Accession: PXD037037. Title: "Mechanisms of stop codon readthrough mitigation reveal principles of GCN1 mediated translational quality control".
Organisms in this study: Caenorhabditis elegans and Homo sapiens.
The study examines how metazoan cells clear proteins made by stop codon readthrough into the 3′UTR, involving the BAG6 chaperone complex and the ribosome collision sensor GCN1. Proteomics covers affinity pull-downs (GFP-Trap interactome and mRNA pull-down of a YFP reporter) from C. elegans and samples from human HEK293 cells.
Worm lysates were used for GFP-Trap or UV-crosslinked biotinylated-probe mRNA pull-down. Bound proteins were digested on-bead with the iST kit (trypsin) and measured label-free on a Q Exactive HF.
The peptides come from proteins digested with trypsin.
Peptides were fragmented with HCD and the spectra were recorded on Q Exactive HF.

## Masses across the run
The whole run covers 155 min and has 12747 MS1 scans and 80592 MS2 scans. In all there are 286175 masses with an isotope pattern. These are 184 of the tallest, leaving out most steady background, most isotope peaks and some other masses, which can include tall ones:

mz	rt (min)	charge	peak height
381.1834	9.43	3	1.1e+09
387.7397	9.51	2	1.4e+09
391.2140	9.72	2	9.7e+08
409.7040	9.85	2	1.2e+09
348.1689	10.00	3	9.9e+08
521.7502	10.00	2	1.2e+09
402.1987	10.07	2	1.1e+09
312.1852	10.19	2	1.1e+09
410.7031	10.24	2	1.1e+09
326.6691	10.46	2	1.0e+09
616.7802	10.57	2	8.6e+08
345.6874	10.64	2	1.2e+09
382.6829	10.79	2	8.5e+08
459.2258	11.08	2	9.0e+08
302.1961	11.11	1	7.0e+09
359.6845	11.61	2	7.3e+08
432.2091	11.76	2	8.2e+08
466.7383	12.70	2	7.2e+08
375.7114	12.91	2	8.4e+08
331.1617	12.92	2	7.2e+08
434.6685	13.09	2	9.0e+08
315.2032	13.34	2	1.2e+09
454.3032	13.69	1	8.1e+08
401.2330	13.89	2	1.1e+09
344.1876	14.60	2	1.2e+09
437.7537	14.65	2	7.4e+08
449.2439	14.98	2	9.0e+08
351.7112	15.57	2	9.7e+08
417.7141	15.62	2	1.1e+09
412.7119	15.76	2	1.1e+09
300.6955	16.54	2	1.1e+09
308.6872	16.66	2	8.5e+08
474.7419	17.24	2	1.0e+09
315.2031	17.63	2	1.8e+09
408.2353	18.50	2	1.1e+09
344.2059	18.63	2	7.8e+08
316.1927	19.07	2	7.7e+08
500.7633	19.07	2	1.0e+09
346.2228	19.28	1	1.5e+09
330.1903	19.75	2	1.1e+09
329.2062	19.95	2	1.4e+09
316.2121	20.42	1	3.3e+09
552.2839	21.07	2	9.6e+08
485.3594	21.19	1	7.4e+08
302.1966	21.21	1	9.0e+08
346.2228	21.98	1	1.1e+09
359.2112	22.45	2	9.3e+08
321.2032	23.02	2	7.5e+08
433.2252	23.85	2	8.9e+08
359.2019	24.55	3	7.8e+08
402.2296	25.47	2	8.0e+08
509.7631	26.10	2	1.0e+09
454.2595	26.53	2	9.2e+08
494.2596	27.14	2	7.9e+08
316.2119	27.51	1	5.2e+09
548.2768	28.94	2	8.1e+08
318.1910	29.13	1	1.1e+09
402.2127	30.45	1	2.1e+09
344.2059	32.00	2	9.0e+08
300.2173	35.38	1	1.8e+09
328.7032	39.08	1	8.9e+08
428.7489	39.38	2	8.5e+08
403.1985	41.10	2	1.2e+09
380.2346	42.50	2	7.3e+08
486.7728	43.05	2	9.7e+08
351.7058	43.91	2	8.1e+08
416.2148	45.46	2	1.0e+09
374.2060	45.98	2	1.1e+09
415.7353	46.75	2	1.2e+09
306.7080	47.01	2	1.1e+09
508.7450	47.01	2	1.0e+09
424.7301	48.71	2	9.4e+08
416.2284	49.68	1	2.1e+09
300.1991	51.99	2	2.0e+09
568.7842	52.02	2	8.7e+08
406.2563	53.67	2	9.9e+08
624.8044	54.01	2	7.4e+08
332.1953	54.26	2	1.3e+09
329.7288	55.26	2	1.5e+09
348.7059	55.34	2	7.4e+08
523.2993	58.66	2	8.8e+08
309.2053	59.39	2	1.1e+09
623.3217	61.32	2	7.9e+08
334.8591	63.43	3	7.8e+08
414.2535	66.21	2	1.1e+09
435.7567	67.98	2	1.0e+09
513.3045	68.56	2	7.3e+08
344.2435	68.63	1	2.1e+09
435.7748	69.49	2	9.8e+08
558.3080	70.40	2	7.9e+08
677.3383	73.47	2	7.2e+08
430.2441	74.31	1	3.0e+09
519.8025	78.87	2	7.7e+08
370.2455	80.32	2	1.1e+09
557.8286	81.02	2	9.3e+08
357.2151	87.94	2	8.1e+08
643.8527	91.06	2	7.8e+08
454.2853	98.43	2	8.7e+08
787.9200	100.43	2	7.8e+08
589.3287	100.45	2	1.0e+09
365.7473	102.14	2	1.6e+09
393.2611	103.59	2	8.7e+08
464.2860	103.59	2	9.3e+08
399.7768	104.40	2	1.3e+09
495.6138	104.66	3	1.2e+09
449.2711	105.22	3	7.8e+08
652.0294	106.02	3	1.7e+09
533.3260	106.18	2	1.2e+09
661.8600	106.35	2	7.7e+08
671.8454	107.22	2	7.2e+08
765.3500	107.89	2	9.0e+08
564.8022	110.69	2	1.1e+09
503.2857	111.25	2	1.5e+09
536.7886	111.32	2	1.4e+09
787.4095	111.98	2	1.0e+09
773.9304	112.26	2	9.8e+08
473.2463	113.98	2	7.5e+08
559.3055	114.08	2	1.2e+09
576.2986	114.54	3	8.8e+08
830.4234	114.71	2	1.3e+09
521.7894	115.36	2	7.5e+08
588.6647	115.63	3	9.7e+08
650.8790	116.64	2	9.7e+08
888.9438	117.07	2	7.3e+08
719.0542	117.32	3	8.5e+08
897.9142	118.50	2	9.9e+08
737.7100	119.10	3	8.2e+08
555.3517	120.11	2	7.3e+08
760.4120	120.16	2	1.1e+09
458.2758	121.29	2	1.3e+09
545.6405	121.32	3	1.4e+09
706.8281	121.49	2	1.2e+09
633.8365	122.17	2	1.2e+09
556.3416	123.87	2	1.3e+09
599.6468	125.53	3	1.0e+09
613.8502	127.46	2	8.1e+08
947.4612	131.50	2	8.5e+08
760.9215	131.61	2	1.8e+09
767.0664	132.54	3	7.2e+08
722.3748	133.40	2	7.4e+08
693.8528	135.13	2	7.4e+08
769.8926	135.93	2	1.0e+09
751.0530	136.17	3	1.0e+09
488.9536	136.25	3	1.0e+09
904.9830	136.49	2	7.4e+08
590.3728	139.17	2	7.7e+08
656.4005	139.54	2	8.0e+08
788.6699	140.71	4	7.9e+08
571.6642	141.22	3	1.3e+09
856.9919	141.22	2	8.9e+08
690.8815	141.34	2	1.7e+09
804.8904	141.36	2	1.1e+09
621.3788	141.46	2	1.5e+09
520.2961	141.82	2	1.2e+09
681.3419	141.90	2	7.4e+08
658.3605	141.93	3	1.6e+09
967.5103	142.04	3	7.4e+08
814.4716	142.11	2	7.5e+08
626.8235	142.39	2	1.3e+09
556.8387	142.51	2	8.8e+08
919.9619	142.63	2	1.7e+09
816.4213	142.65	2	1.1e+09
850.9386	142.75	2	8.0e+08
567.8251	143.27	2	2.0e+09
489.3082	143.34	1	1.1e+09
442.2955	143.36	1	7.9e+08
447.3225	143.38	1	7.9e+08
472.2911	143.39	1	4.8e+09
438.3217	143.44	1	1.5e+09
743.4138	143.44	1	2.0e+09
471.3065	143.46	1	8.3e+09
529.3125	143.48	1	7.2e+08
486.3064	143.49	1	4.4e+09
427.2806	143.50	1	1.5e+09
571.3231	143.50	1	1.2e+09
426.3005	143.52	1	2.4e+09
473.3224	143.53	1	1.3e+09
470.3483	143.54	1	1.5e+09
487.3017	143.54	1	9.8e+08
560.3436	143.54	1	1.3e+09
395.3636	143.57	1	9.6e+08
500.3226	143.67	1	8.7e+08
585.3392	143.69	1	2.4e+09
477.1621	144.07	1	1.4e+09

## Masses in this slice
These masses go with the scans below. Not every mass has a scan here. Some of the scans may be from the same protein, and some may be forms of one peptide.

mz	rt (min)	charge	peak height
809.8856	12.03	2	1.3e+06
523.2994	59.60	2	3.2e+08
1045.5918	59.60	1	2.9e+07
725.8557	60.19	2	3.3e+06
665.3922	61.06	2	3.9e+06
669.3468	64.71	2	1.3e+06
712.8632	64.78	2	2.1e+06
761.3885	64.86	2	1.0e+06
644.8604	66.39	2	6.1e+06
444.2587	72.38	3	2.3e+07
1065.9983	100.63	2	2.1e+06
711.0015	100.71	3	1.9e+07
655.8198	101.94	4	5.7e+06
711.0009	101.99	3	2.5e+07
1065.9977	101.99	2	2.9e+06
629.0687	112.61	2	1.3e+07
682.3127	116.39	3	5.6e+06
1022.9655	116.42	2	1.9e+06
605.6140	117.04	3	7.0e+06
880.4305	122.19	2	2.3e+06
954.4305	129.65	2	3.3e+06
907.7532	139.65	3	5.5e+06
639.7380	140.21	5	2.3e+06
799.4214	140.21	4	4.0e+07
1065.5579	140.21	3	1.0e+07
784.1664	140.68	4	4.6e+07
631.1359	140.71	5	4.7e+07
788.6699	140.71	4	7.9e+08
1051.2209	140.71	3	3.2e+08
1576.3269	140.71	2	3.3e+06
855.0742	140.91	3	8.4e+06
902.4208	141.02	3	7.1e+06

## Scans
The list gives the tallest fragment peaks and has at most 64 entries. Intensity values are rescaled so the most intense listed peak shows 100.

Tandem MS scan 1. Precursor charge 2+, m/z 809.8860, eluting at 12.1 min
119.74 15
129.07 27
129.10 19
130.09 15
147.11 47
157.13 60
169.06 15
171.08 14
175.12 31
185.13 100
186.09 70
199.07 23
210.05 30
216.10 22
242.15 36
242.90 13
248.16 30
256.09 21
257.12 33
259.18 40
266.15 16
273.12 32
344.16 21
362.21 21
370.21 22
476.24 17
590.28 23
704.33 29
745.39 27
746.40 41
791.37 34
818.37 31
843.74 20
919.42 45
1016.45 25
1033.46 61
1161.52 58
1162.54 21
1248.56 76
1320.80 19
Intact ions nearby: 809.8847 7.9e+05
Match: LAGQSGANTNNNNNTK picked at isotope +1
Est. probability: 0.99
Source protein: HABP4_PAI-RBP1 domain-containing protein (C10G8.8, H2KYP5)
Peak labels: y1 147.11, y2 248.16, y3 362.21, y4 476.24, y6 704.33, y7 818.37, y8 919.42, y9 1033.46, y11 1161.52, y12 1248.56, b2 185.13, b3 242.15, b4 370.21, y1-H2O 129.10, y1-NH3 130.09, y9-NH3 1016.45, a2 157.13, internal AG 129.07, internal GQ 186.09, internal QS 216.10, internal AGQ 257.12, internal GQS 273.12, internal AGQS 344.16

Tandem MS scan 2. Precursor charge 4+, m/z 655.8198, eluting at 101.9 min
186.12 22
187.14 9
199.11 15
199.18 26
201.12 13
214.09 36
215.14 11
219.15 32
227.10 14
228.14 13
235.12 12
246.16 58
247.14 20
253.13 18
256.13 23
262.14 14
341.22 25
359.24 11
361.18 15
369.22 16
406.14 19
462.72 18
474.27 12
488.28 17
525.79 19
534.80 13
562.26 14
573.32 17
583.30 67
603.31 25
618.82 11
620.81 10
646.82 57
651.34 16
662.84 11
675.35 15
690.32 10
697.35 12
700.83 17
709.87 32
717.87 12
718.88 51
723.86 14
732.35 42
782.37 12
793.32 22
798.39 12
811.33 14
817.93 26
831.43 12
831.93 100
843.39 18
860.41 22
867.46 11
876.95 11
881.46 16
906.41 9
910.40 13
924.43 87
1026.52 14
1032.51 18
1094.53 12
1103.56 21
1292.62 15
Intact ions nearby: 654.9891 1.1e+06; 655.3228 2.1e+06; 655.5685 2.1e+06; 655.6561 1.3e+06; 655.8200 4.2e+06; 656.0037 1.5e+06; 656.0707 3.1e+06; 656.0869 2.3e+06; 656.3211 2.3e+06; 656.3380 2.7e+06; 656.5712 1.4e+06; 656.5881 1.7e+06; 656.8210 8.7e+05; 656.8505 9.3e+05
Match: EFM(ox)TTQGVFVATPTGIPHQHYDK
Est. probability: 0.90
Source protein: Uncharacterized protein (C46G7.2, O02141)
Peak labels: y2 262.14, y4 562.26, y5 690.32, y7 924.43, y7^2 462.72, y9 1094.53, y11 1292.62, y11^2 646.82, y12^2 697.35, b7 811.33, b8 910.40, y7-H2O 906.41, y13-H2O^2 723.86, b3-H2O 406.14, b7-H2O 793.32, internal PTG 256.13, internal VATP 369.22

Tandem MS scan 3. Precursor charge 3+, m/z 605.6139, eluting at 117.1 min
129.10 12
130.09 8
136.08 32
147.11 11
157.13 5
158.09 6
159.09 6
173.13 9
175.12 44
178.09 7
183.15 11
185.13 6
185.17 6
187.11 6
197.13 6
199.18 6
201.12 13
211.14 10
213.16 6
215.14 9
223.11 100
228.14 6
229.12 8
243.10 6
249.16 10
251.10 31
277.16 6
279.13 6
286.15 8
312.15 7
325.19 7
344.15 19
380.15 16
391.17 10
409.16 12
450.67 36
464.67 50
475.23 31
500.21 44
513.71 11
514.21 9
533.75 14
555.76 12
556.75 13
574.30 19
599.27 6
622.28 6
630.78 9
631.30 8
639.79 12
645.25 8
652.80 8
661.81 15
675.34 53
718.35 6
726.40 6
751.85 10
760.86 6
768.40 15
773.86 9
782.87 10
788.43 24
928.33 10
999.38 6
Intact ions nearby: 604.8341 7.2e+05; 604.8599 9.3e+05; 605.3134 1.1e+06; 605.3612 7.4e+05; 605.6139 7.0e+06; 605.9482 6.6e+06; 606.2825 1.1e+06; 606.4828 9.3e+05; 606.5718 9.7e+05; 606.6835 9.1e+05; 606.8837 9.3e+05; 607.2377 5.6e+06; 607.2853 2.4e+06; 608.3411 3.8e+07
Match: SYELPDGQVITVGNER plus a calcium ion in place of two protons (+37.947 Da), site not determined
Est. probability: 0.90
Source protein: Actin-1 (act-1, P0DM41) (or a close relative)
Peak labels: y1 175.12, y4 475.23, y5 574.30, y6 675.34, y7 788.43, y12^2 661.81, y13^2 718.35, y14^2 782.87, b2 251.10, b3 380.15, b8 928.33, y1-NH3 158.09, y2-H2O 286.15, y12-H2O^2 652.80, y14-H2O^2 773.86, a2 223.11, internal TV-CO 173.13, internal LP-CO 183.15, internal VI-CO 185.17, internal IT-H2O 197.13, internal TV 201.12, internal LP 211.14, internal VI 213.16, internal IT 215.14, internal QV 228.14, imm. Y 136.08

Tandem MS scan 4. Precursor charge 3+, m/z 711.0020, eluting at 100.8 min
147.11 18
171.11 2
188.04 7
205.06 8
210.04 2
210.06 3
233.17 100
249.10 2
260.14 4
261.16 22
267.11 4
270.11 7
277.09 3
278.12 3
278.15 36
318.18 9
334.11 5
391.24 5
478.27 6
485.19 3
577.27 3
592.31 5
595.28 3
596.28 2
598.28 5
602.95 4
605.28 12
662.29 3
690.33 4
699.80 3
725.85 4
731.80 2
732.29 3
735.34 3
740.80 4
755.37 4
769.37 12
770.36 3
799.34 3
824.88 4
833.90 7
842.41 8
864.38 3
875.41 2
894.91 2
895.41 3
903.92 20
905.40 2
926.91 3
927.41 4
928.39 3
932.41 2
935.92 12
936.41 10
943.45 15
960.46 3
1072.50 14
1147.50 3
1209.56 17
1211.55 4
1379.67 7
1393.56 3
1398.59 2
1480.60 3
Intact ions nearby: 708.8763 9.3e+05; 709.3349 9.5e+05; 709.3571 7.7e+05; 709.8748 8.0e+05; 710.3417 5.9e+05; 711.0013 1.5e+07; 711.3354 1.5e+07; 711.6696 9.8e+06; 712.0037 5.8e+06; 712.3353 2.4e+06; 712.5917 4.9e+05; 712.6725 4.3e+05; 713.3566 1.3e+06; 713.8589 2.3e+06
Match: FLGM(ox)ESAGIHETSYNSIMK
Est. probability: 0.99
Source protein: Actin-1 (act-1, P0DM41) (or a close relative)
Peak labels: y1 147.11, y2 278.15, y3 391.24, y4 478.27, y5 592.31, y6 755.37, y7 842.41, y8 943.45, y9 1072.50, y10 1209.56, y10^2 605.28, y12 1379.67, y12^2 690.33, y13^2 725.85, y14^2 769.37, y15^2 833.90, y17^2 935.92, b2 261.16, b3 318.18, b14^2 770.36, b17^2 927.41, y2-H2O 260.14, y10-H2O^2 596.28, y15-H2O^2 824.88, y17-CH4SO^2 903.92, y17-H2O^2 926.91, a2 233.17, internal LG 171.11, internal GM(ox) 205.06, internal HE 267.11, internal M(ox)E 277.09, internal GM(ox)E 334.11

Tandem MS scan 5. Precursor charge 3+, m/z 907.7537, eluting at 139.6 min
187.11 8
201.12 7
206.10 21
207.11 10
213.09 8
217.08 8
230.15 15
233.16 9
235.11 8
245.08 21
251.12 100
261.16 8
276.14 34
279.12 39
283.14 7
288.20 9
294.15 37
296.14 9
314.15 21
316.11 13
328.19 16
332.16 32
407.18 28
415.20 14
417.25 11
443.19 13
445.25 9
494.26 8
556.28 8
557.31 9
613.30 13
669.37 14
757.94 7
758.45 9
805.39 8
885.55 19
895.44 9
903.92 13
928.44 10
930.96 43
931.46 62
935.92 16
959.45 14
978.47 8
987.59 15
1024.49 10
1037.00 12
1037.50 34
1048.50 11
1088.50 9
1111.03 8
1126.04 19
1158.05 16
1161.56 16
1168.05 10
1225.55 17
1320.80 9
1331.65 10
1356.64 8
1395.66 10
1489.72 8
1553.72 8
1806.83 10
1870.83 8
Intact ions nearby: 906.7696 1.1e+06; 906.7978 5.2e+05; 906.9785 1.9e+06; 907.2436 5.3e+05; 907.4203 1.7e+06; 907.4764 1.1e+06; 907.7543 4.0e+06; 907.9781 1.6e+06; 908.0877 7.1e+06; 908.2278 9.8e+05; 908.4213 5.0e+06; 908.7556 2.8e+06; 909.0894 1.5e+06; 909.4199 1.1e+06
Match: MFQPSFLGMESAGIHETSYNSIM(ox)K
Est. probability: 0.90
Source protein: Actin-1 (act-1, P0DM41)
Peak labels: y2 294.15, y4 494.26, y8 959.45, y9 1088.50, y10 1225.55, y12 1395.66, y14 1553.72, y17 1870.83, y17^2 935.92, y21^2 1158.05, b2 279.12, b3 407.18, y2-CH4SO 230.15, y2-H2O 276.14, y5-NH3^2 296.14, y9-CH4SO 1024.49, y10-CH4SO 1161.56, y17-CH4SO 1806.83, y17-CH4SO^2 903.92, y21-CH4SO^2 1126.04, a2 251.12, internal PSF-H2O 314.15, internal PSF 332.16, internal PSFL 445.25

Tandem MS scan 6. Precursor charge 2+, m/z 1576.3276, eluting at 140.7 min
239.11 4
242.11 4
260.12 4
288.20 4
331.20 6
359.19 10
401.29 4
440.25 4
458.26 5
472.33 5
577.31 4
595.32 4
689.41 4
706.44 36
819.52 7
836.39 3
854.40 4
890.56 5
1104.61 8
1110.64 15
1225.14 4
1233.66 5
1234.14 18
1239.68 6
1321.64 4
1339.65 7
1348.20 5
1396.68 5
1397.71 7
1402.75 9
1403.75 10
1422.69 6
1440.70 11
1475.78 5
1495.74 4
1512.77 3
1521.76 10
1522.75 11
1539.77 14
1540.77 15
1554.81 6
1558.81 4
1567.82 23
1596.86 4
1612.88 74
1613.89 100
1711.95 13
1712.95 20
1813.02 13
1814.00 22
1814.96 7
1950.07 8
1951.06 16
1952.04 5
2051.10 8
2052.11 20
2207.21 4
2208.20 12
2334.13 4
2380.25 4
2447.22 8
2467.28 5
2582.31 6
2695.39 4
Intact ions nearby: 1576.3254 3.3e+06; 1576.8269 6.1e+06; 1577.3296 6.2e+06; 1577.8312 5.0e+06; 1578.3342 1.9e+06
Match: TTGVVLDSGDGVTHTVPIYEGYALPHAILR
Est. probability: 0.99
Source protein: Actin-1 (act-1, P0DM41) (or a close relative)
Peak labels: y2 288.20, y3 401.29, y4 472.33, y6 706.44, y7 819.52, y8 890.56, y10 1110.64, y11 1239.68, y12 1402.75, y14 1612.88, y15 1711.95, y17 1950.07, y18 2051.10, y20 2207.21, b3 260.12, b4 359.19, b5 458.26, b14 1339.65, b15 1440.70, b16 1539.77, y6-NH3 689.41, y23-NH3^2 1225.14, b3-H2O 242.11, b5-H2O 440.25, b14-H2O 1321.64, b15-H2O 1422.69, b16-H2O 1521.76, a4 331.20, prec-NH3^2 1567.82, internal TH 239.11, y12 M+1 1403.75, b16-H2O M+1 1522.75, b16 M+1 1540.77, y14 M+1 1613.89, y15 M+1 1712.95, y17 M+1 1951.06, y18 M+1 2052.11

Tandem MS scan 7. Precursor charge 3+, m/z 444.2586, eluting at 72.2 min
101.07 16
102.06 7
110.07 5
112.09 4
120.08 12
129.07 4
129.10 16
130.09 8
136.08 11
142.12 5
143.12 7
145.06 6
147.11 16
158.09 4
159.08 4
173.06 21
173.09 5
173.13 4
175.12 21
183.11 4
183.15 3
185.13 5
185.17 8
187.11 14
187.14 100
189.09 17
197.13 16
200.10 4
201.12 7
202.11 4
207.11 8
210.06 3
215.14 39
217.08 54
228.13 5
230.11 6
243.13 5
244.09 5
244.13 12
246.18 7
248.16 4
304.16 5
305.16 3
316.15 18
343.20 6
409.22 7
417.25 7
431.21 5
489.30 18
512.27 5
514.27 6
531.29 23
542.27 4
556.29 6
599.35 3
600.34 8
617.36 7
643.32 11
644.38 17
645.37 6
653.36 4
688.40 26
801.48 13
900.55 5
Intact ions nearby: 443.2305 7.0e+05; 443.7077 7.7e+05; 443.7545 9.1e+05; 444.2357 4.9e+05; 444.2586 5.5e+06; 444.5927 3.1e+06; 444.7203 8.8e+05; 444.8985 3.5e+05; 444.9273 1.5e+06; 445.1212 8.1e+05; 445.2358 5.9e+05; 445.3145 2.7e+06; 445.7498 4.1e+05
Match: TISEVIAQGK(cm)VK
Est. probability: 0.75
Source protein: Large ribosomal subunit protein P2 (rplp-2.1, O01504), if the peptide is right
Peak labels: y1 147.11, y2 246.18, y4 489.30, y5 617.36, y6 688.40, y7 801.48, y8 900.55, b2 215.14, b4 431.21, y1-H2O 129.10, y1-NH3 130.09, y5-NH3 600.34, b2-H2O 197.13, b5-H2O 512.27, a2 187.14, internal SEV 316.15, internal GK(cm)V 343.20, imm. Q 101.07, imm. E 102.06

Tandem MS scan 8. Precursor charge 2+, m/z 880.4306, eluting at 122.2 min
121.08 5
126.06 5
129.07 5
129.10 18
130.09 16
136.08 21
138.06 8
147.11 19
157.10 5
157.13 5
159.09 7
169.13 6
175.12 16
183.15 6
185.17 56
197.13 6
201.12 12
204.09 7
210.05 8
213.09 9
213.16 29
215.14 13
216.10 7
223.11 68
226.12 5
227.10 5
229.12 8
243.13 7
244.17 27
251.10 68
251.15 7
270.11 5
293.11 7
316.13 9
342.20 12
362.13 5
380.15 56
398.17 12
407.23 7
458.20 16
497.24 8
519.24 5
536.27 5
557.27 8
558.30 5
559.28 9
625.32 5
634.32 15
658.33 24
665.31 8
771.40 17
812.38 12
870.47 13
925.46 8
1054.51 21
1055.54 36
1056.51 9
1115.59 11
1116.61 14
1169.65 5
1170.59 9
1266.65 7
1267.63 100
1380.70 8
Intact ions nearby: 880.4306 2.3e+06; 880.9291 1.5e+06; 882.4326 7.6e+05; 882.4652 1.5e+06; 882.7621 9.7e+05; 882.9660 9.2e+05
Compared with scan 3, this peptide measures about 54.97 Da lighter. The peaks in common include that scan's b2, b3 and y1. Moved by the same mass, divided by the ion's charge: that scan's y12^2 to 634.32.
Match: SYELPDGQVITVGN(-nh3)ER
Est. probability: 0.70
Source protein: Actin-1 (act-1, P0DM41) (or a close relative), if the peptide is right
Peak labels: y1 175.12, y4 458.20, y5 557.27, y6 658.33, y7 771.40, y8 870.47, y10 1055.54, y11 1170.59, y12 1267.63, y12^2 634.32, y13 1380.70, b2 251.10, b3 380.15, y12-H2O^2 625.32, b3-H2O 362.13, a2 223.11, internal VG-CO 129.10, internal VG 157.10, internal VI-CO 185.17, internal IT-H2O 197.13, internal TV 201.12, internal PD 213.09, internal VI 213.16, internal IT 215.14, internal EL 243.13, internal PDG 270.11, internal YE 293.11, internal PDGQ 398.17, internal PDGQV 497.24, imm. Y 136.08

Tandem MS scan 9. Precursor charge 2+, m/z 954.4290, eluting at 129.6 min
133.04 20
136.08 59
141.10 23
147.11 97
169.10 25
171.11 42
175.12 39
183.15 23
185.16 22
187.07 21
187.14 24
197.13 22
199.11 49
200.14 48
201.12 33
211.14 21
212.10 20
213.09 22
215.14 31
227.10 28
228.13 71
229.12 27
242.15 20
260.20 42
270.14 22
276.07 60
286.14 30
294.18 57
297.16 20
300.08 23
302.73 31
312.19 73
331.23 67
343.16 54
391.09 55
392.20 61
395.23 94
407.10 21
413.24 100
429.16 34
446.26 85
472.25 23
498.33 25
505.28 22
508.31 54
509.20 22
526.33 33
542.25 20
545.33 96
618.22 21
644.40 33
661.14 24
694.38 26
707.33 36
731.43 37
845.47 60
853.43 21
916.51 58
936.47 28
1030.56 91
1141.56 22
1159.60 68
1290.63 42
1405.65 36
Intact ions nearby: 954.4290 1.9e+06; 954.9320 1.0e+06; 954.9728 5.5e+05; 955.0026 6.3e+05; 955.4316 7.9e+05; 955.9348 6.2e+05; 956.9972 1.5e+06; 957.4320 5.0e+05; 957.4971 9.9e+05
Match: GGLDC(cam)DMENANSVVDALK
Est. probability: 0.99
Source protein: Large ribosomal subunit protein P2 (rplp-2.1, O01504)
Peak labels: y1 147.11, y2 260.20, y3 331.23, y4 446.26, y5 545.33, y6 644.40, y7 731.43, y8 845.47, y9 916.51, y10 1030.56, y11 1159.60, y12 1290.63, y13 1405.65, b3 228.13, b4 343.16, b6 618.22, a3 200.14, internal GLD 286.14, internal DC(cam)D 391.09, internal C(cam)DM 407.10, imm. C(cam) 133.04

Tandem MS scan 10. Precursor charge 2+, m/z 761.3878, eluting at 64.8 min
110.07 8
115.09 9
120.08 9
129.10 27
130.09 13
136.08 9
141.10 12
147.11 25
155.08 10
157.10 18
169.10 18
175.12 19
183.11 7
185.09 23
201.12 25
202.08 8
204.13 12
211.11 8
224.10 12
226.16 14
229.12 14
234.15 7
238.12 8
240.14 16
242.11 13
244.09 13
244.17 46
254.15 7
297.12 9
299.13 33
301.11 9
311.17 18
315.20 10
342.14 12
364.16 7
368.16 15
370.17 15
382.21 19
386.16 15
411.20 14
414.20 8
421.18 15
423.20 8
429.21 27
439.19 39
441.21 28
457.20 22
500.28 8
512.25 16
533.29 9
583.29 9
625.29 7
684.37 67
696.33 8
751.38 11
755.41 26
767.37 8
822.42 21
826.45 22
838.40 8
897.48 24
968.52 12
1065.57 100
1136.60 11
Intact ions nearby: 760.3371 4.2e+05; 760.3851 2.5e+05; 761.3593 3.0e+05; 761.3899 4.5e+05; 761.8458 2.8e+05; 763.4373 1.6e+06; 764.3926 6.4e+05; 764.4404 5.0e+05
Match: PSGGSAPAAAAPSGGAAPK
Est. probability: 0.99
Source protein: Large ribosomal subunit protein P2 (rplp-2.1, O01504)
Peak labels: y1 147.11, y2 244.17, y3 315.20, y6 500.28, y8 684.37, y9 755.41, y10 826.45, y11 897.48, y12 968.52, y13 1065.57, y13^2 533.29, y14 1136.60, b2 185.09, b3 242.11, b4 299.13, b5 386.16, b6 457.20, b8 625.29, b9 696.33, b10 767.37, b11 838.40, y1-H2O 129.10, y1-NH3 130.09, y2-H2O 226.16, b3-H2O 224.10, b5-H2O 368.16, b6-H2O 439.19, a2 157.10, a6 429.21, internal AP-CO 141.10, internal AP 169.10, internal SGG 202.08, internal APA 240.14, internal APAA 311.17, internal PSGGA 370.17, internal PAAAA 382.21, internal PSGGAA 441.21

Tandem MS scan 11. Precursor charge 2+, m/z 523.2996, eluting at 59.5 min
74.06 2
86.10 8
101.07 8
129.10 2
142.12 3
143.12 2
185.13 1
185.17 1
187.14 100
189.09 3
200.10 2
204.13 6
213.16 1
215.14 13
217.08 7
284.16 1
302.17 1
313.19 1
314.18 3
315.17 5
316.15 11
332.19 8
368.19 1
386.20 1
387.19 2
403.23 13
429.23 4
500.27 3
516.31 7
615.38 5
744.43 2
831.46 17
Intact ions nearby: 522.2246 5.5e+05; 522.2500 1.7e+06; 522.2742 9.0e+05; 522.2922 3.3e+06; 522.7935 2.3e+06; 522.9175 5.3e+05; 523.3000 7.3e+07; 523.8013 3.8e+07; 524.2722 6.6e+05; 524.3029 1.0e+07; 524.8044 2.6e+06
Match: TISEVIAQGK
Est. probability: 0.99
Source protein: Large ribosomal subunit protein P2 (rplp-2.1, O01504)
Peak labels: y2 204.13, y3 332.19, y4 403.23, y5 516.31, y6 615.38, y7 744.43, y8 831.46, b2 215.14, b3 302.17, y1-H2O 129.10, y3-H2O 314.18, y3-NH3 315.17, y4-NH3 386.20, b3-H2O 284.16, a1 74.06, a2 187.14, internal IA 185.13, internal VI-CO 185.17, internal SE-CO 189.09, internal AQ 200.10, internal VI 213.16, internal SE 217.08, internal IAQ 313.19, internal SEV 316.15, internal ISEV 429.23, imm. L/I 86.10, imm. Q 101.07

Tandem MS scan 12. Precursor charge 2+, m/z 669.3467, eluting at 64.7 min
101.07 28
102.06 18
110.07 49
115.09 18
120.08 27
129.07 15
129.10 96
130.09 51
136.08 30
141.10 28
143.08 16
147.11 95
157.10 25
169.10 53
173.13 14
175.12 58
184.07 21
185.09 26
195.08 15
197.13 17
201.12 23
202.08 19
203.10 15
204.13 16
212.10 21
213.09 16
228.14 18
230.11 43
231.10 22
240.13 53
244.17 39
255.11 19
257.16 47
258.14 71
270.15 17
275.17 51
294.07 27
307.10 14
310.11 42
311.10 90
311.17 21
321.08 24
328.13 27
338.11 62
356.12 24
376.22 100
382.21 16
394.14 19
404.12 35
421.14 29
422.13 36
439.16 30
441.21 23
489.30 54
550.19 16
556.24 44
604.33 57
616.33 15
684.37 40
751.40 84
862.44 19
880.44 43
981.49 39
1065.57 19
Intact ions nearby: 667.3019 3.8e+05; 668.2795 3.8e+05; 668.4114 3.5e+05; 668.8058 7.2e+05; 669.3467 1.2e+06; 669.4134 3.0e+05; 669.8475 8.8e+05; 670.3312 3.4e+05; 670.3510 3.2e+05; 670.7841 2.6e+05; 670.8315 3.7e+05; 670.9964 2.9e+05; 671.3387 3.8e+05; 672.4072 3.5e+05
Against scan 10, this peptide measures about 184.08 Da lighter. The peaks in common include scan 10's y1, y2, y8 and y13. Moved by the same mass: that scan's b5 to 202.08 (b3 here), b8 to 441.21 (b6 here).
Match: GGSAPAAAAPSGGAAPK
Est. probability: 0.90
Source protein: Large ribosomal subunit protein P2 (rplp-2.1, O01504)
Peak labels: y1 147.11, y2 244.17, y8 684.37, y13 1065.57, b3 202.08, b6 441.21, y1-H2O 129.10, y1-NH3 130.09, b3-H2O 184.07, b4-H2O 255.11

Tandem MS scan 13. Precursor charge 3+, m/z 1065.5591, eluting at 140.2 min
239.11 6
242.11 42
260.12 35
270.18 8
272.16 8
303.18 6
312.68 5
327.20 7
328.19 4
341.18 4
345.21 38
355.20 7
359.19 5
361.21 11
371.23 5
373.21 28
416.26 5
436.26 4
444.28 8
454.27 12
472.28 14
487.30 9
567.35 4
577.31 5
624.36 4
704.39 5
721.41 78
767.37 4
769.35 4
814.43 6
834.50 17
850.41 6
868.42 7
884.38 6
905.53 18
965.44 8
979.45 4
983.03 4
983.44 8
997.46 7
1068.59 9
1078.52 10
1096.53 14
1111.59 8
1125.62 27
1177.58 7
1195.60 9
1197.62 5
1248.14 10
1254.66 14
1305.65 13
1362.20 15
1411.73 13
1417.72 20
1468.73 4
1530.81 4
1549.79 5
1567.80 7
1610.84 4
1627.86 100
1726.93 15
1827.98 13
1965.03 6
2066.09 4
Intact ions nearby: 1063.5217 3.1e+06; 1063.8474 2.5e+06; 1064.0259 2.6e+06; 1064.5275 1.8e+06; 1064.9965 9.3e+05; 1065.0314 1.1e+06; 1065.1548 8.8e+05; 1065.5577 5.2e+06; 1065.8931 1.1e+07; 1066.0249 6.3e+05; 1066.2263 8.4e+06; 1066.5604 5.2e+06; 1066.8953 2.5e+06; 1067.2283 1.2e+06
Match: TTGIVLDTGDGVTHTVPIYEGYALPHAIQR
Est. probability: 0.99
Source protein: a variant or close relative of Actin-1 (act-1, P0DM41)
Peak labels: y2 303.18, y3 416.26, y4 487.30, y5 624.36, y5^2 312.68, y6 721.41, y6^2 361.21, y7 834.50, y8 905.53, y9 1068.59, y10 1125.62, y11 1254.66, y12 1417.72, y13 1530.81, y14 1627.86, y14^2 814.43, y15 1726.93, y16 1827.98, y17 1965.03, y17^2 983.03, y18 2066.09, y20^2 1111.59, y22^2 1197.62, y23^2 1248.14, y24^2 1305.65, y25^2 1362.20, y26^2 1411.73, b3 260.12, b4 373.21, b5 472.28, b15 1468.73, b16 1567.80, y6-NH3 704.39, y14-NH3 1610.84, b3-H2O 242.11, b4-H2O 355.20, b5-H2O 454.27, b6-H2O 567.35, b16-H2O 1549.79, a4 345.21, a5 444.28, internal TH 239.11, internal GIV 270.18, internal TGI 272.16, internal VLD 328.19, internal TGIV 371.23

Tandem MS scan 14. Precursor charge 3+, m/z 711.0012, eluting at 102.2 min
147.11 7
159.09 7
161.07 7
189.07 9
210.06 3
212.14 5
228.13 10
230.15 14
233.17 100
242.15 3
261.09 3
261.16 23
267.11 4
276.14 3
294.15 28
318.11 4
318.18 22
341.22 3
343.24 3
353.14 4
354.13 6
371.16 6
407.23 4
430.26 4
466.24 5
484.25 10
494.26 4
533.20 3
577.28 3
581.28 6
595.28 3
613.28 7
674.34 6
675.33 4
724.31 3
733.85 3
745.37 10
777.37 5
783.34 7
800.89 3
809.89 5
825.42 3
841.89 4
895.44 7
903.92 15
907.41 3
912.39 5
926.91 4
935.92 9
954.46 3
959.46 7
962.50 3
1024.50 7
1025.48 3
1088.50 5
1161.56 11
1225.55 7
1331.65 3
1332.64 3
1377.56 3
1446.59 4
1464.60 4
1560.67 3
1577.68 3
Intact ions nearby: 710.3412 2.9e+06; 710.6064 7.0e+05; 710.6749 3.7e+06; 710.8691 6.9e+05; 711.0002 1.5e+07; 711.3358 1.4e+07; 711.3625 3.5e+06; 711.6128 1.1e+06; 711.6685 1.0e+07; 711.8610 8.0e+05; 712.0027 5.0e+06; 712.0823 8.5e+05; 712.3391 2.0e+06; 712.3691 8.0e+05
Same precursor as scan 4. A modification may sit on another residue here, which would move the fragments between the two sites. Recurring here: that scan's b2, b3, y1 and y17^2.
Match: FLGMESAGIHETSYNSIM(ox)K
Est. probability: 0.99
Source protein: Actin-1 (act-1, P0DM41) (or a close relative)
Peak labels: y1 147.11, y2 294.15, y3 407.23, y4 494.26, y8 959.46, y9 1088.50, y10 1225.55, y10^2 613.28, y13^2 733.85, y14^2 777.37, y15^2 841.89, y16^2 907.41, y17^2 935.92, b2 261.16, b3 318.18, y2-CH4SO 230.15, y2-H2O 276.14, y3-CH4SO 343.24, y4-CH4SO 430.26, y9-CH4SO 1024.50, y10-CH4SO 1161.56, y10-CH4SO^2 581.28, y14-CH4SO^2 745.37, y15-CH4SO^2 809.89, y17-CH4SO^2 903.92, y17-H2O^2 926.91, b10-H2O 1025.48, a2 233.17, internal GM-CO 161.07, internal GM 189.07, internal AGI 242.15, internal ME 261.09, internal HE 267.11, internal GME 318.11

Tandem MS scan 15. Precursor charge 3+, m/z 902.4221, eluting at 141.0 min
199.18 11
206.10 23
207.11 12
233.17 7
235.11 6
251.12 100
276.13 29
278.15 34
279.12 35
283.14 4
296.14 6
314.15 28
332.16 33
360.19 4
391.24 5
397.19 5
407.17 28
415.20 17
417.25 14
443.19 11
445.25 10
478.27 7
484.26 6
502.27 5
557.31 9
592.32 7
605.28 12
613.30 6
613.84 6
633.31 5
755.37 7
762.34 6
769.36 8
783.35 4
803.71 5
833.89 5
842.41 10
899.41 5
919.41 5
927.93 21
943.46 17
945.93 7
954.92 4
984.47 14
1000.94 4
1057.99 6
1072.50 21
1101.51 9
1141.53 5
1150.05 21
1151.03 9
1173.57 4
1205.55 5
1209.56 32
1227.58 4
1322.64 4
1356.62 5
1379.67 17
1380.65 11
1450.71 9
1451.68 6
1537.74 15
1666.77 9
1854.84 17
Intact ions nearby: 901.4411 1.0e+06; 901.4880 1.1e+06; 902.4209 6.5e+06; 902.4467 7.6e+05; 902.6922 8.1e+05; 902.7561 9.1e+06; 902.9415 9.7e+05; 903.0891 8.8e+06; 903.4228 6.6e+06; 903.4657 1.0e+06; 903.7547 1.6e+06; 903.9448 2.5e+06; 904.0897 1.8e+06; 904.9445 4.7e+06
Against scan 5, the neutral mass is about 15.99 Da lighter. Recurring here: scan 5's b2 and b3. Moved by the same mass: that scan's y2 to 278.15, y4 to 478.27, y8 to 943.46, y9 to 1072.50, y10 to 1209.56.
Match: MFQPSFLGMESAGIHETSYNSIMK
Est. probability: 0.99
Source protein: Actin-1 (act-1, P0DM41)
Peak labels: y2 278.15, y3 391.24, y4 478.27, y5 592.32, y6 755.37, y7 842.41, y8 943.46, y9 1072.50, y10 1209.56, y10^2 605.28, y11 1322.64, y12 1379.67, y13 1450.71, y14 1537.74, y14^2 769.36, y15 1666.77, y15^2 833.89, y16^2 899.41, y17 1854.84, y17^2 927.93, y18^2 984.47, y19^2 1057.99, y20^2 1101.51, y21^2 1150.05, b2 279.12, b3 407.17, y17-NH3^2 919.41, y21-NH3^2 1141.53, b22-H2O^2 1205.55, a2 251.12, internal SF-CO 207.11, internal SF 235.11, internal FQ 276.13, internal PSF-H2O 314.15, internal PSF 332.16, internal PSFL 445.25, internal PSFLG 502.27, internal PSFLGM 633.31

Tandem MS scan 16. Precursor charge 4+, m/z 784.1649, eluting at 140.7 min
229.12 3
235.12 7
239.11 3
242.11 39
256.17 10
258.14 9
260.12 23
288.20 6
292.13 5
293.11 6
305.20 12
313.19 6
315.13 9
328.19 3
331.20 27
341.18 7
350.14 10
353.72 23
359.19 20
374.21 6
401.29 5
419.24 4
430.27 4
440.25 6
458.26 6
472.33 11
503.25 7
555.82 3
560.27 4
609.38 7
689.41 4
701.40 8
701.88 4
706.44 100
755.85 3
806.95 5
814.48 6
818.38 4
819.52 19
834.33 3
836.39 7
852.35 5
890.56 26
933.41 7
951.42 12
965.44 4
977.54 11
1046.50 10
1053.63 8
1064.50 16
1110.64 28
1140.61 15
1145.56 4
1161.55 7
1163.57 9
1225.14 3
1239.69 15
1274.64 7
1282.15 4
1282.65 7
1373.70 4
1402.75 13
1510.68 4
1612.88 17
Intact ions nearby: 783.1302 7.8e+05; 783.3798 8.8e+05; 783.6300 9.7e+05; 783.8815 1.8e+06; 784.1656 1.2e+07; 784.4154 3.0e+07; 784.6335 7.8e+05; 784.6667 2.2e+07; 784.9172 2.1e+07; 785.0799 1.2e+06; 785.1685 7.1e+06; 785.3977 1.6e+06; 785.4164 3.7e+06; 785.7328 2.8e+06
Match: TTGVVLDSGD(-h2o)GVTHTVPIYEGYALPHAILR
Est. probability: 0.30
Runners-up: TTGVVLD(-h2o)SGDGVTHTVPIYEGYALPHAILR 0.30; TTGVVLDS(-h2o)GDGVTHTVPIYEGYALPHAILR 0.20
The peaks do not settle the modification site.
Source protein: Actin-1 (act-1, P0DM41) (or a close relative)
Peak labels under the best match: y2 288.20, y3 401.29, y4 472.33, y5 609.38, y5^2 305.20, y6 706.44, y6^2 353.72, y7 819.52, y8 890.56, y9 1053.63, y10 1110.64, y10^2 555.82, y11 1239.69, y12 1402.75, y12^2 701.88, y14 1612.88, y14^2 806.95, y24^2 1282.15, b3 260.12, b4 359.19, b5 458.26, y6-NH3 689.41, b3-H2O 242.11, b4-H2O 341.18, b5-H2O 440.25, a4 331.20, a5 430.27, internal LD 229.12, internal PH 235.12, internal TH 239.11, internal GVV 256.17, internal TGV 258.14, internal GYA 292.13, internal YE 293.11, internal VLD 328.19, internal YEG 350.14, internal PIY 374.21, internal ALPH 419.24, internal PIYE 503.25, internal PIYEG 560.27, y24^2 M+1 1282.65

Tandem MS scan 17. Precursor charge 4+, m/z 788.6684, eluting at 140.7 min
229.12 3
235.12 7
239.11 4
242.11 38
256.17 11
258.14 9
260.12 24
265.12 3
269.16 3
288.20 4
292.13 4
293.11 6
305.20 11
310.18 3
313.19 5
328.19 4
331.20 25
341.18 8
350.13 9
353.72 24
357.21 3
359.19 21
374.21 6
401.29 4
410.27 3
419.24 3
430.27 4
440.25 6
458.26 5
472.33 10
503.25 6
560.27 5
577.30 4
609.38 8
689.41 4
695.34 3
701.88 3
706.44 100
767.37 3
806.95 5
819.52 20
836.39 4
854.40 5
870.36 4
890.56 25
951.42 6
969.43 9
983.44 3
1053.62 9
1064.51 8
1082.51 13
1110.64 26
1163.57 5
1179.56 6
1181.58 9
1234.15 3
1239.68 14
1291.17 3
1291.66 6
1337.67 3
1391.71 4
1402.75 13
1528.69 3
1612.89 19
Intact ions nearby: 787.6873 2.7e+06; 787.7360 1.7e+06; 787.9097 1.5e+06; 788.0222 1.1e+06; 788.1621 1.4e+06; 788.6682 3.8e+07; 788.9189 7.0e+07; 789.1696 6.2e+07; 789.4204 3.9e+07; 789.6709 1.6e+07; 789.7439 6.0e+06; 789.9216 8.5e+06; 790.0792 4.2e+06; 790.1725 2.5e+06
The same neutral mass as scan 6, in a different charge state and at about the same time. Shared peaks include that scan's y4, y6, y7, y8, y10, y11, y12 and y14.
Match: TTGVVLDSGDGVTHTVPIYEGYALPHAILR
Est. probability: 0.99
Source protein: Actin-1 (act-1, P0DM41) (or a close relative)
Peak labels: y2 288.20, y3 401.29, y4 472.33, y5 609.38, y5^2 305.20, y6 706.44, y6^2 353.72, y7 819.52, y7^2 410.27, y8 890.56, y9 1053.62, y10 1110.64, y11 1239.68, y12 1402.75, y12^2 701.88, y14 1612.89, y14^2 806.95, y24^2 1291.17, b3 260.12, b4 359.19, b5 458.26, y6-NH3 689.41, b3-H2O 242.11, b4-H2O 341.18, b5-H2O 440.25, a4 331.20, a5 430.27, internal LD 229.12, internal PH 235.12, internal TH 239.11, internal GVV 256.17, internal TGV 258.14, internal YE-CO 265.12, internal GYA 292.13, internal YE 293.11, internal VLD 328.19, internal YEG 350.13, internal TGVV 357.21, internal PIY 374.21, internal ALPH 419.24, internal PIYE 503.25, internal PIYEG 560.27, y24^2 M+1 1291.66

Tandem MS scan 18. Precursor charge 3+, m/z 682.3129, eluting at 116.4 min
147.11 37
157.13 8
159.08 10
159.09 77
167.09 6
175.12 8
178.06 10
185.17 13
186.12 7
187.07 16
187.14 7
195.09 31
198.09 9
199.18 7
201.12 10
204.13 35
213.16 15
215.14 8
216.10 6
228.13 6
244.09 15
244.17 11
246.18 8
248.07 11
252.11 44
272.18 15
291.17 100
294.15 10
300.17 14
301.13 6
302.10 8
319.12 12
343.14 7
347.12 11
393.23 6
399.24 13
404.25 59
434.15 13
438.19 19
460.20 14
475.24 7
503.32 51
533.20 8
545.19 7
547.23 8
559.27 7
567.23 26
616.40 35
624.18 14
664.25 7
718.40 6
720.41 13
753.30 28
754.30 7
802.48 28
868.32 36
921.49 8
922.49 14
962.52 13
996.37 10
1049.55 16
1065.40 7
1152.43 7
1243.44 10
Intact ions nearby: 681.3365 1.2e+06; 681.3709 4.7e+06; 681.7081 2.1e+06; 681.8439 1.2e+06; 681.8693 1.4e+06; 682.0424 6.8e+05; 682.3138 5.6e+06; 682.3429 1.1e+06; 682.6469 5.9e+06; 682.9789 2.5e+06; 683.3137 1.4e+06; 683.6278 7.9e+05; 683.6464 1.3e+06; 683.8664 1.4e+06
Match: HNWEDADQSC(cam)WIVISGK
Est. probability: 0.99
Source protein: Cytochrome b5 heme-binding domain-containing protein (cytb-5.2, O01816)
Peak labels: y1 147.11, y2 204.13, y3 291.17, y4 404.25, y5 503.32, y6 616.40, y7 802.48, y8 962.52, y9 1049.55, b2 252.11, b3 438.19, b4 567.23, b6 753.30, b7 868.32, b10 1243.44, y2-H2O 186.12, y7-NH3^2 393.23, b5-H2O 664.25, b9-H2O 1065.40, b9-H2O^2 533.20, internal DA-CO 159.08, internal IV-CO 185.17, internal DA 187.07, internal QS-H2O 198.09, internal IS 201.12, internal IV 213.16, internal QS 216.10, internal DQ 244.09, internal SC(cam) 248.07, internal WI-CO 272.18, internal WI 300.17, internal NW 301.13, internal DAD 302.10, internal C(cam)W-CO 319.12, internal C(cam)W 347.12, internal WIV 399.24, internal SC(cam)W 434.15, internal C(cam)WI 460.20, internal SC(cam)WI 547.23, internal C(cam)WIV 559.27, imm. W 159.09

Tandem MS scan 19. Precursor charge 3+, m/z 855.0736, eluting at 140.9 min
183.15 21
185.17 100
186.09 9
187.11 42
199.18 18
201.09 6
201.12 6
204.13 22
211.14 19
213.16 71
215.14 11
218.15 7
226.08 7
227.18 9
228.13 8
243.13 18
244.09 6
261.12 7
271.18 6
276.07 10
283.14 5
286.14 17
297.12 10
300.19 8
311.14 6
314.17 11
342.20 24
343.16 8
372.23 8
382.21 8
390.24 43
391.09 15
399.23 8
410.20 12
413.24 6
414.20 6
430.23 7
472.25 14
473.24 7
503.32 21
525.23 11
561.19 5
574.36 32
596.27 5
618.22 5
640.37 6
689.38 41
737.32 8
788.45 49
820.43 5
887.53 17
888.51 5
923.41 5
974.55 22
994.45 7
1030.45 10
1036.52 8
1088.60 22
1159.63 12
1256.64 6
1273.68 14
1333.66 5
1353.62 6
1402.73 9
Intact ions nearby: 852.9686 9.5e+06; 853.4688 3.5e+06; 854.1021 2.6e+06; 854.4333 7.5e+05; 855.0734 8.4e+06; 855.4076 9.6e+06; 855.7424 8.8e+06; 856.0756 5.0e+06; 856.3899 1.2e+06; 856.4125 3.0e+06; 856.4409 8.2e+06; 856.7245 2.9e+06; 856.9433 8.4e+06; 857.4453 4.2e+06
Match: VLEAGGLDC(cam)DMENANSVVDALK(cm)GK
Est. probability: 0.75
Source protein: Large ribosomal subunit protein P2 (rplp-2.1, O01504), if the peptide is right
Peak labels: y2 204.13, y3 390.24, y4 503.32, y5 574.36, y6 689.38, y7 788.45, y8 887.53, y9 974.55, y10 1088.60, y11 1159.63, y12 1273.68, y13 1402.73, b2 213.16, b3 342.20, b4 413.24, b7 640.37, b10 1030.45, y2-NH3 187.11, y3-H2O 372.23, y12-NH3 1256.64, a2 185.17, internal NA 186.09, internal EA 201.09, internal LE-CO 215.14, internal EN-H2O 226.08, internal GGL 228.13, internal LE 243.13, internal EN 244.09, internal DC(cam) 276.07, internal GLD 286.14, internal LK(cm) 300.19, internal LEA 314.17, internal GGLD 343.16, internal DC(cam)D 391.09, internal VDAL 399.23

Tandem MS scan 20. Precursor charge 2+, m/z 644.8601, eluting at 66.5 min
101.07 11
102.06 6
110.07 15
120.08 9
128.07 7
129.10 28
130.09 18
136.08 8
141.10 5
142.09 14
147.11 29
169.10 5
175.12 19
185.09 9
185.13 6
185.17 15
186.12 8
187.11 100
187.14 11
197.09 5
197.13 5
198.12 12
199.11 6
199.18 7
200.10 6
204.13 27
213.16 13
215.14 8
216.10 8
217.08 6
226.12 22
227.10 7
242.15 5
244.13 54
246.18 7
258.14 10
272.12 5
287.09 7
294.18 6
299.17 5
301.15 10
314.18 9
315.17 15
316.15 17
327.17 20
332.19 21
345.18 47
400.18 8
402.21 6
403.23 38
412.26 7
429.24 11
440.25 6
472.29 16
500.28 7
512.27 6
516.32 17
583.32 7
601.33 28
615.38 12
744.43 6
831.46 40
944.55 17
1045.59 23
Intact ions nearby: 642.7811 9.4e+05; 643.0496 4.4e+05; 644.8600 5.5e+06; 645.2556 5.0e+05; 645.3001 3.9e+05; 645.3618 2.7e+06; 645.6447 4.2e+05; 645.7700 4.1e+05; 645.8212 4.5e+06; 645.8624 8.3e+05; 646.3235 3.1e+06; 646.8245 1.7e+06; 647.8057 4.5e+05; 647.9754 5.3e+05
Compared with scan 11, this peptide measures about 243.12 Da heavier. Recurring here: that scan's y2, y3, y4, y5, y6, y7 and y8.
Match: GK(cm)TISEVIAQGK
Est. probability: 0.70
Source protein: Large ribosomal subunit protein P2 (rplp-2.1, O01504), if the peptide is right
Peak labels: y1 147.11, y2 204.13, y3 332.19, y4 403.23, y5 516.32, y6 615.38, y7 744.43, y8 831.46, y9 944.55, y10 1045.59, b2 244.13, b3 345.18, y1-H2O 129.10, y1-NH3 130.09, y2-H2O 186.12, y2-NH3 187.11, y3-H2O 314.18, y3-NH3 315.17, b2-H2O 226.12, b2-NH3 227.10, b3-H2O 327.17, b4-H2O 440.25, internal IA 185.13, internal VI-CO 185.17, internal TI-CO 187.14, internal TI-H2O 197.13, internal AQ 200.10, internal VI 213.16, internal TI 215.14, internal SE 217.08, internal SEV 316.15, internal VIAQ 412.26, internal ISEV 429.24, imm. Q 101.07, imm. E 102.06

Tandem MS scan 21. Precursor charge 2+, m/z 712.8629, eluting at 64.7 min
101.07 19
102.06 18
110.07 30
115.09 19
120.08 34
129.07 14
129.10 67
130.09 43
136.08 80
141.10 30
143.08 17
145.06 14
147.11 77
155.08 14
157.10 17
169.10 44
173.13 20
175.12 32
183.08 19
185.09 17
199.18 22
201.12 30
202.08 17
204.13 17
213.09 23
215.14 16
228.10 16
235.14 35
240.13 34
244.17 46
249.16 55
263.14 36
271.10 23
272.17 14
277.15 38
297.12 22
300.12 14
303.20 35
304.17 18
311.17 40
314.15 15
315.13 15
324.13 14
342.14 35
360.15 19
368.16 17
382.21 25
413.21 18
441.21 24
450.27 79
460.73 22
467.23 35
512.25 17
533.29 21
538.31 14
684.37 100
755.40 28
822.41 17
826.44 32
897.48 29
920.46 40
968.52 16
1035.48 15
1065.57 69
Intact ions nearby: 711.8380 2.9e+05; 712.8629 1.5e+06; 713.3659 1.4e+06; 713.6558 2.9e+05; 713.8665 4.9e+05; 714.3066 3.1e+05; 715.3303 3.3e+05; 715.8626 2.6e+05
Compared with scan 12, this peptide measures about 87.03 Da heavier. Recurring here: that scan's y1, y2, y8 and y13.
Match: SGGSAPAAAAPSGGAAPK
Est. probability: 0.99
Source protein: Large ribosomal subunit protein P2 (rplp-2.1, O01504)
Peak labels: y1 147.11, y2 244.17, y8 684.37, y9 755.40, y10 826.44, y11 897.48, y12 968.52, y13 1065.57, y13^2 533.29, b2 145.06, b3 202.08, b5 360.15, y1-H2O 129.10, y1-NH3 130.09, b4-H2O 271.10, b5-H2O 342.14, internal APA 240.13, internal APAA 311.17, internal PAAAA 382.21, internal PSGGAA 441.21

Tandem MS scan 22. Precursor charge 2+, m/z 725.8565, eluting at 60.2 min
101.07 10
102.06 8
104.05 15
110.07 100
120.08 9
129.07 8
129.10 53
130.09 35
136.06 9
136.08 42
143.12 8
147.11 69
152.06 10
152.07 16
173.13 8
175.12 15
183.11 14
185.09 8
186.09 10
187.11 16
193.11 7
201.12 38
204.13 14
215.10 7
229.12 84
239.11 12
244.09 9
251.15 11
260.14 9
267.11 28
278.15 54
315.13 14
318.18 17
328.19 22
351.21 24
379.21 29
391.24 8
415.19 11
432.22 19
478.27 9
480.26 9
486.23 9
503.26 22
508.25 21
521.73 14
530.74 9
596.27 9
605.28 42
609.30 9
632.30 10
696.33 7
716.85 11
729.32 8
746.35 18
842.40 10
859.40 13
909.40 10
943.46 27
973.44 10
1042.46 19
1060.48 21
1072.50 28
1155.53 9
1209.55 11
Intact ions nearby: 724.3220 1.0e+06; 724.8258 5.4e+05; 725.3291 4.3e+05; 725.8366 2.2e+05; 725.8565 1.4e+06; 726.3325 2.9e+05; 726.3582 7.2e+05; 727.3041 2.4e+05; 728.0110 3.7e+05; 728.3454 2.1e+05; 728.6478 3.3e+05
Compared with scan 15, this peptide measures about 1254.55 Da lighter. Shared peaks include that scan's y2, y3, y4, y7, y8, y9, y10 and y10^2.
Match: AGIHETSYNSIMK
Est. probability: 0.99
Source protein: Actin-1 (act-1, P0DM41) (or a close relative)
Peak labels: y1 147.11, y2 278.15, y3 391.24, y4 478.27, y7 842.40, y8 943.46, y9 1072.50, y10 1209.55, y10^2 605.28, b2 129.07, b4 379.21, b5 508.25, b6 609.30, b7 696.33, b8 859.40, b9 973.44, b10^2 530.74, y1-H2O 129.10, y1-NH3 130.09, y2-H2O 260.14, y10-H2O^2 596.27, b10-H2O 1042.46, b10-H2O^2 521.73, b11-H2O 1155.53, a2 101.07, a4 351.21, a5 480.26, prec-H2O^2 716.85, internal SI-CO 173.13, internal SI-H2O 183.11, internal SI 201.12, internal HE-CO 239.11, internal IH 251.15, internal HE 267.11, imm. E 102.06, imm. M 104.05, imm. H 110.07, imm. Y 136.08

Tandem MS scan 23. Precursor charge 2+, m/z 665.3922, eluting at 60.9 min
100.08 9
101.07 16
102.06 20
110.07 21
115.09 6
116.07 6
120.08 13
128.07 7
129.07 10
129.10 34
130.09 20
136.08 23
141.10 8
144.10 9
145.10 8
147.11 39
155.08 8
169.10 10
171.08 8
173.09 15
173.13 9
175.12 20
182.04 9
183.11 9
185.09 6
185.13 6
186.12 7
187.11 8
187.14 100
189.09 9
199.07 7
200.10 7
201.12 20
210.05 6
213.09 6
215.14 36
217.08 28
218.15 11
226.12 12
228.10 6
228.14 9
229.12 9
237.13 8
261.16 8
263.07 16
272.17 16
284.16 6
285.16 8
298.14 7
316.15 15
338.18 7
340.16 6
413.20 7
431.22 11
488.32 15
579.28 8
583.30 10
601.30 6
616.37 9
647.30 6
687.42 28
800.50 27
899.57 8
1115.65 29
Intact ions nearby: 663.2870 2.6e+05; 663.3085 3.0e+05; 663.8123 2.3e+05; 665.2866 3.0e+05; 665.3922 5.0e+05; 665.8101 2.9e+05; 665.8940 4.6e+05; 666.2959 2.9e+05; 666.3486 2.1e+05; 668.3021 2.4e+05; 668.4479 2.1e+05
Compared with scan 11, this peptide measures about 284.19 Da heavier. The peaks in common include that scan's b2. Shifted by that mass: that scan's y2 to 488.32 (y4 here), y3 to 616.37 (y5 here), y4 to 687.42 (y6 here), y5 to 800.50 (y7 here), y6 to 899.57 (y8 here).
Match: TISEVIAQGK(cam)VK
Est. probability: 0.70
Source protein: Large ribosomal subunit protein P2 (rplp-2.1, O01504), if the peptide is right
Peak labels: y1 147.11, y4 488.32, y5 616.37, y6 687.42, y7 800.50, y8 899.57, y10 1115.65, b2 215.14, b4 431.22, y1-H2O 129.10, y1-NH3 130.09, b3-H2O 284.16, b4-H2O 413.20, a2 187.14, internal SEV-H2O 298.14, internal SEV 316.15, imm. Q 101.07, imm. E 102.06

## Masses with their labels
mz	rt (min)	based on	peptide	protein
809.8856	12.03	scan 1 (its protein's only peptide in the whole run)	LAGQSGANTNNNNNTK picked at isotope +1	C10G8.8 (rests on one peptide)
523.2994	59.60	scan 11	TISEVIAQGK	rplp-2.1
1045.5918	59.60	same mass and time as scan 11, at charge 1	TISEVIAQGK	rplp-2.1
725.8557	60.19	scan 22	AGIHETSYNSIMK	act-1 (or a close relative)
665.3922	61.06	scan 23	TISEVIAQGK(cam)VK (uncertain)	rplp-2.1, if the peptide is right
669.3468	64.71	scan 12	GGSAPAAAAPSGGAAPK	rplp-2.1
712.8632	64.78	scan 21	SGGSAPAAAAPSGGAAPK	rplp-2.1
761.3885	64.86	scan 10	PSGGSAPAAAAPSGGAAPK	rplp-2.1
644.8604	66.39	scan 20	GK(cm)TISEVIAQGK (uncertain)	rplp-2.1, if the peptide is right
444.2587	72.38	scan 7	TISEVIAQGK(cm)VK (uncertain)	rplp-2.1, if the peptide is right
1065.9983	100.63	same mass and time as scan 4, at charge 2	FLGM(ox)ESAGIHETSYNSIMK	act-1 (or a close relative)
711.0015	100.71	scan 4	FLGM(ox)ESAGIHETSYNSIMK	act-1 (or a close relative)
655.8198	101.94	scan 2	EFM(ox)TTQGVFVATPTGIPHQHYDK	C46G7.2
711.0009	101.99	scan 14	FLGMESAGIHETSYNSIM(ox)K	act-1 (or a close relative)
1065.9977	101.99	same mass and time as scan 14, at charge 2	FLGMESAGIHETSYNSIM(ox)K	act-1 (or a close relative)
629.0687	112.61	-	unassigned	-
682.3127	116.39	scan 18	HNWEDADQSC(cam)WIVISGK	cytb-5.2
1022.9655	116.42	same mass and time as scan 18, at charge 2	HNWEDADQSC(cam)WIVISGK	cytb-5.2
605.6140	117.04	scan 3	SYELPDGQVITVGNER, carrying a calcium ion in place of two protons (+37.947 Da) at an undetermined site	act-1 (or a close relative)
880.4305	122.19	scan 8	SYELPDGQVITVGN(-nh3)ER (uncertain)	act-1 (or a close relative), if the peptide is right
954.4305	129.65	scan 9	GGLDC(cam)DMENANSVVDALK	rplp-2.1
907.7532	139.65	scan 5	MFQPSFLGMESAGIHETSYNSIM(ox)K	act-1
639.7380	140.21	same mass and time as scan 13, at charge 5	TTGIVLDTGDGVTHTVPIYEGYALPHAIQR	a variant or close relative of act-1
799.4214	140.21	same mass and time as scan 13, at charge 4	TTGIVLDTGDGVTHTVPIYEGYALPHAIQR	a variant or close relative of act-1
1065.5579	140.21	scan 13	TTGIVLDTGDGVTHTVPIYEGYALPHAIQR	a variant or close relative of act-1
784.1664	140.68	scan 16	TTGVVLDSGD(-h2o)GVTHTVPIYEGYALPHAILR (site uncertain)	act-1 (or a close relative)
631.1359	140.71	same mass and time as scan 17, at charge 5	TTGVVLDSGDGVTHTVPIYEGYALPHAILR	act-1 (or a close relative)
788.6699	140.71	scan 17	TTGVVLDSGDGVTHTVPIYEGYALPHAILR	act-1 (or a close relative)
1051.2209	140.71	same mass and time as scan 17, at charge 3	TTGVVLDSGDGVTHTVPIYEGYALPHAILR	act-1 (or a close relative)
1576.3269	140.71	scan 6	TTGVVLDSGDGVTHTVPIYEGYALPHAILR	act-1 (or a close relative)
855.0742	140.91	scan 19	VLEAGGLDC(cam)DMENANSVVDALK(cm)GK (uncertain)	rplp-2.1, if the peptide is right
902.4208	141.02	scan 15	MFQPSFLGMESAGIHETSYNSIMK	act-1

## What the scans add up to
- Scans 3, 4, 5, 6, 13, 14, 15, 16, 17 and 22: 6 peptides of Actin-1 (act-1, P0DM41) or of its close relatives. Scan 8 may belong here too.
- Scans 9, 10, 11, 12 and 21: 5 peptides of Large ribosomal subunit protein P2 (rplp-2.1, O01504). These scans cover residues 30-47, 50-59 and 66-84 of its 107 residues. Scans 7, 19, 20 and 23 may belong here too.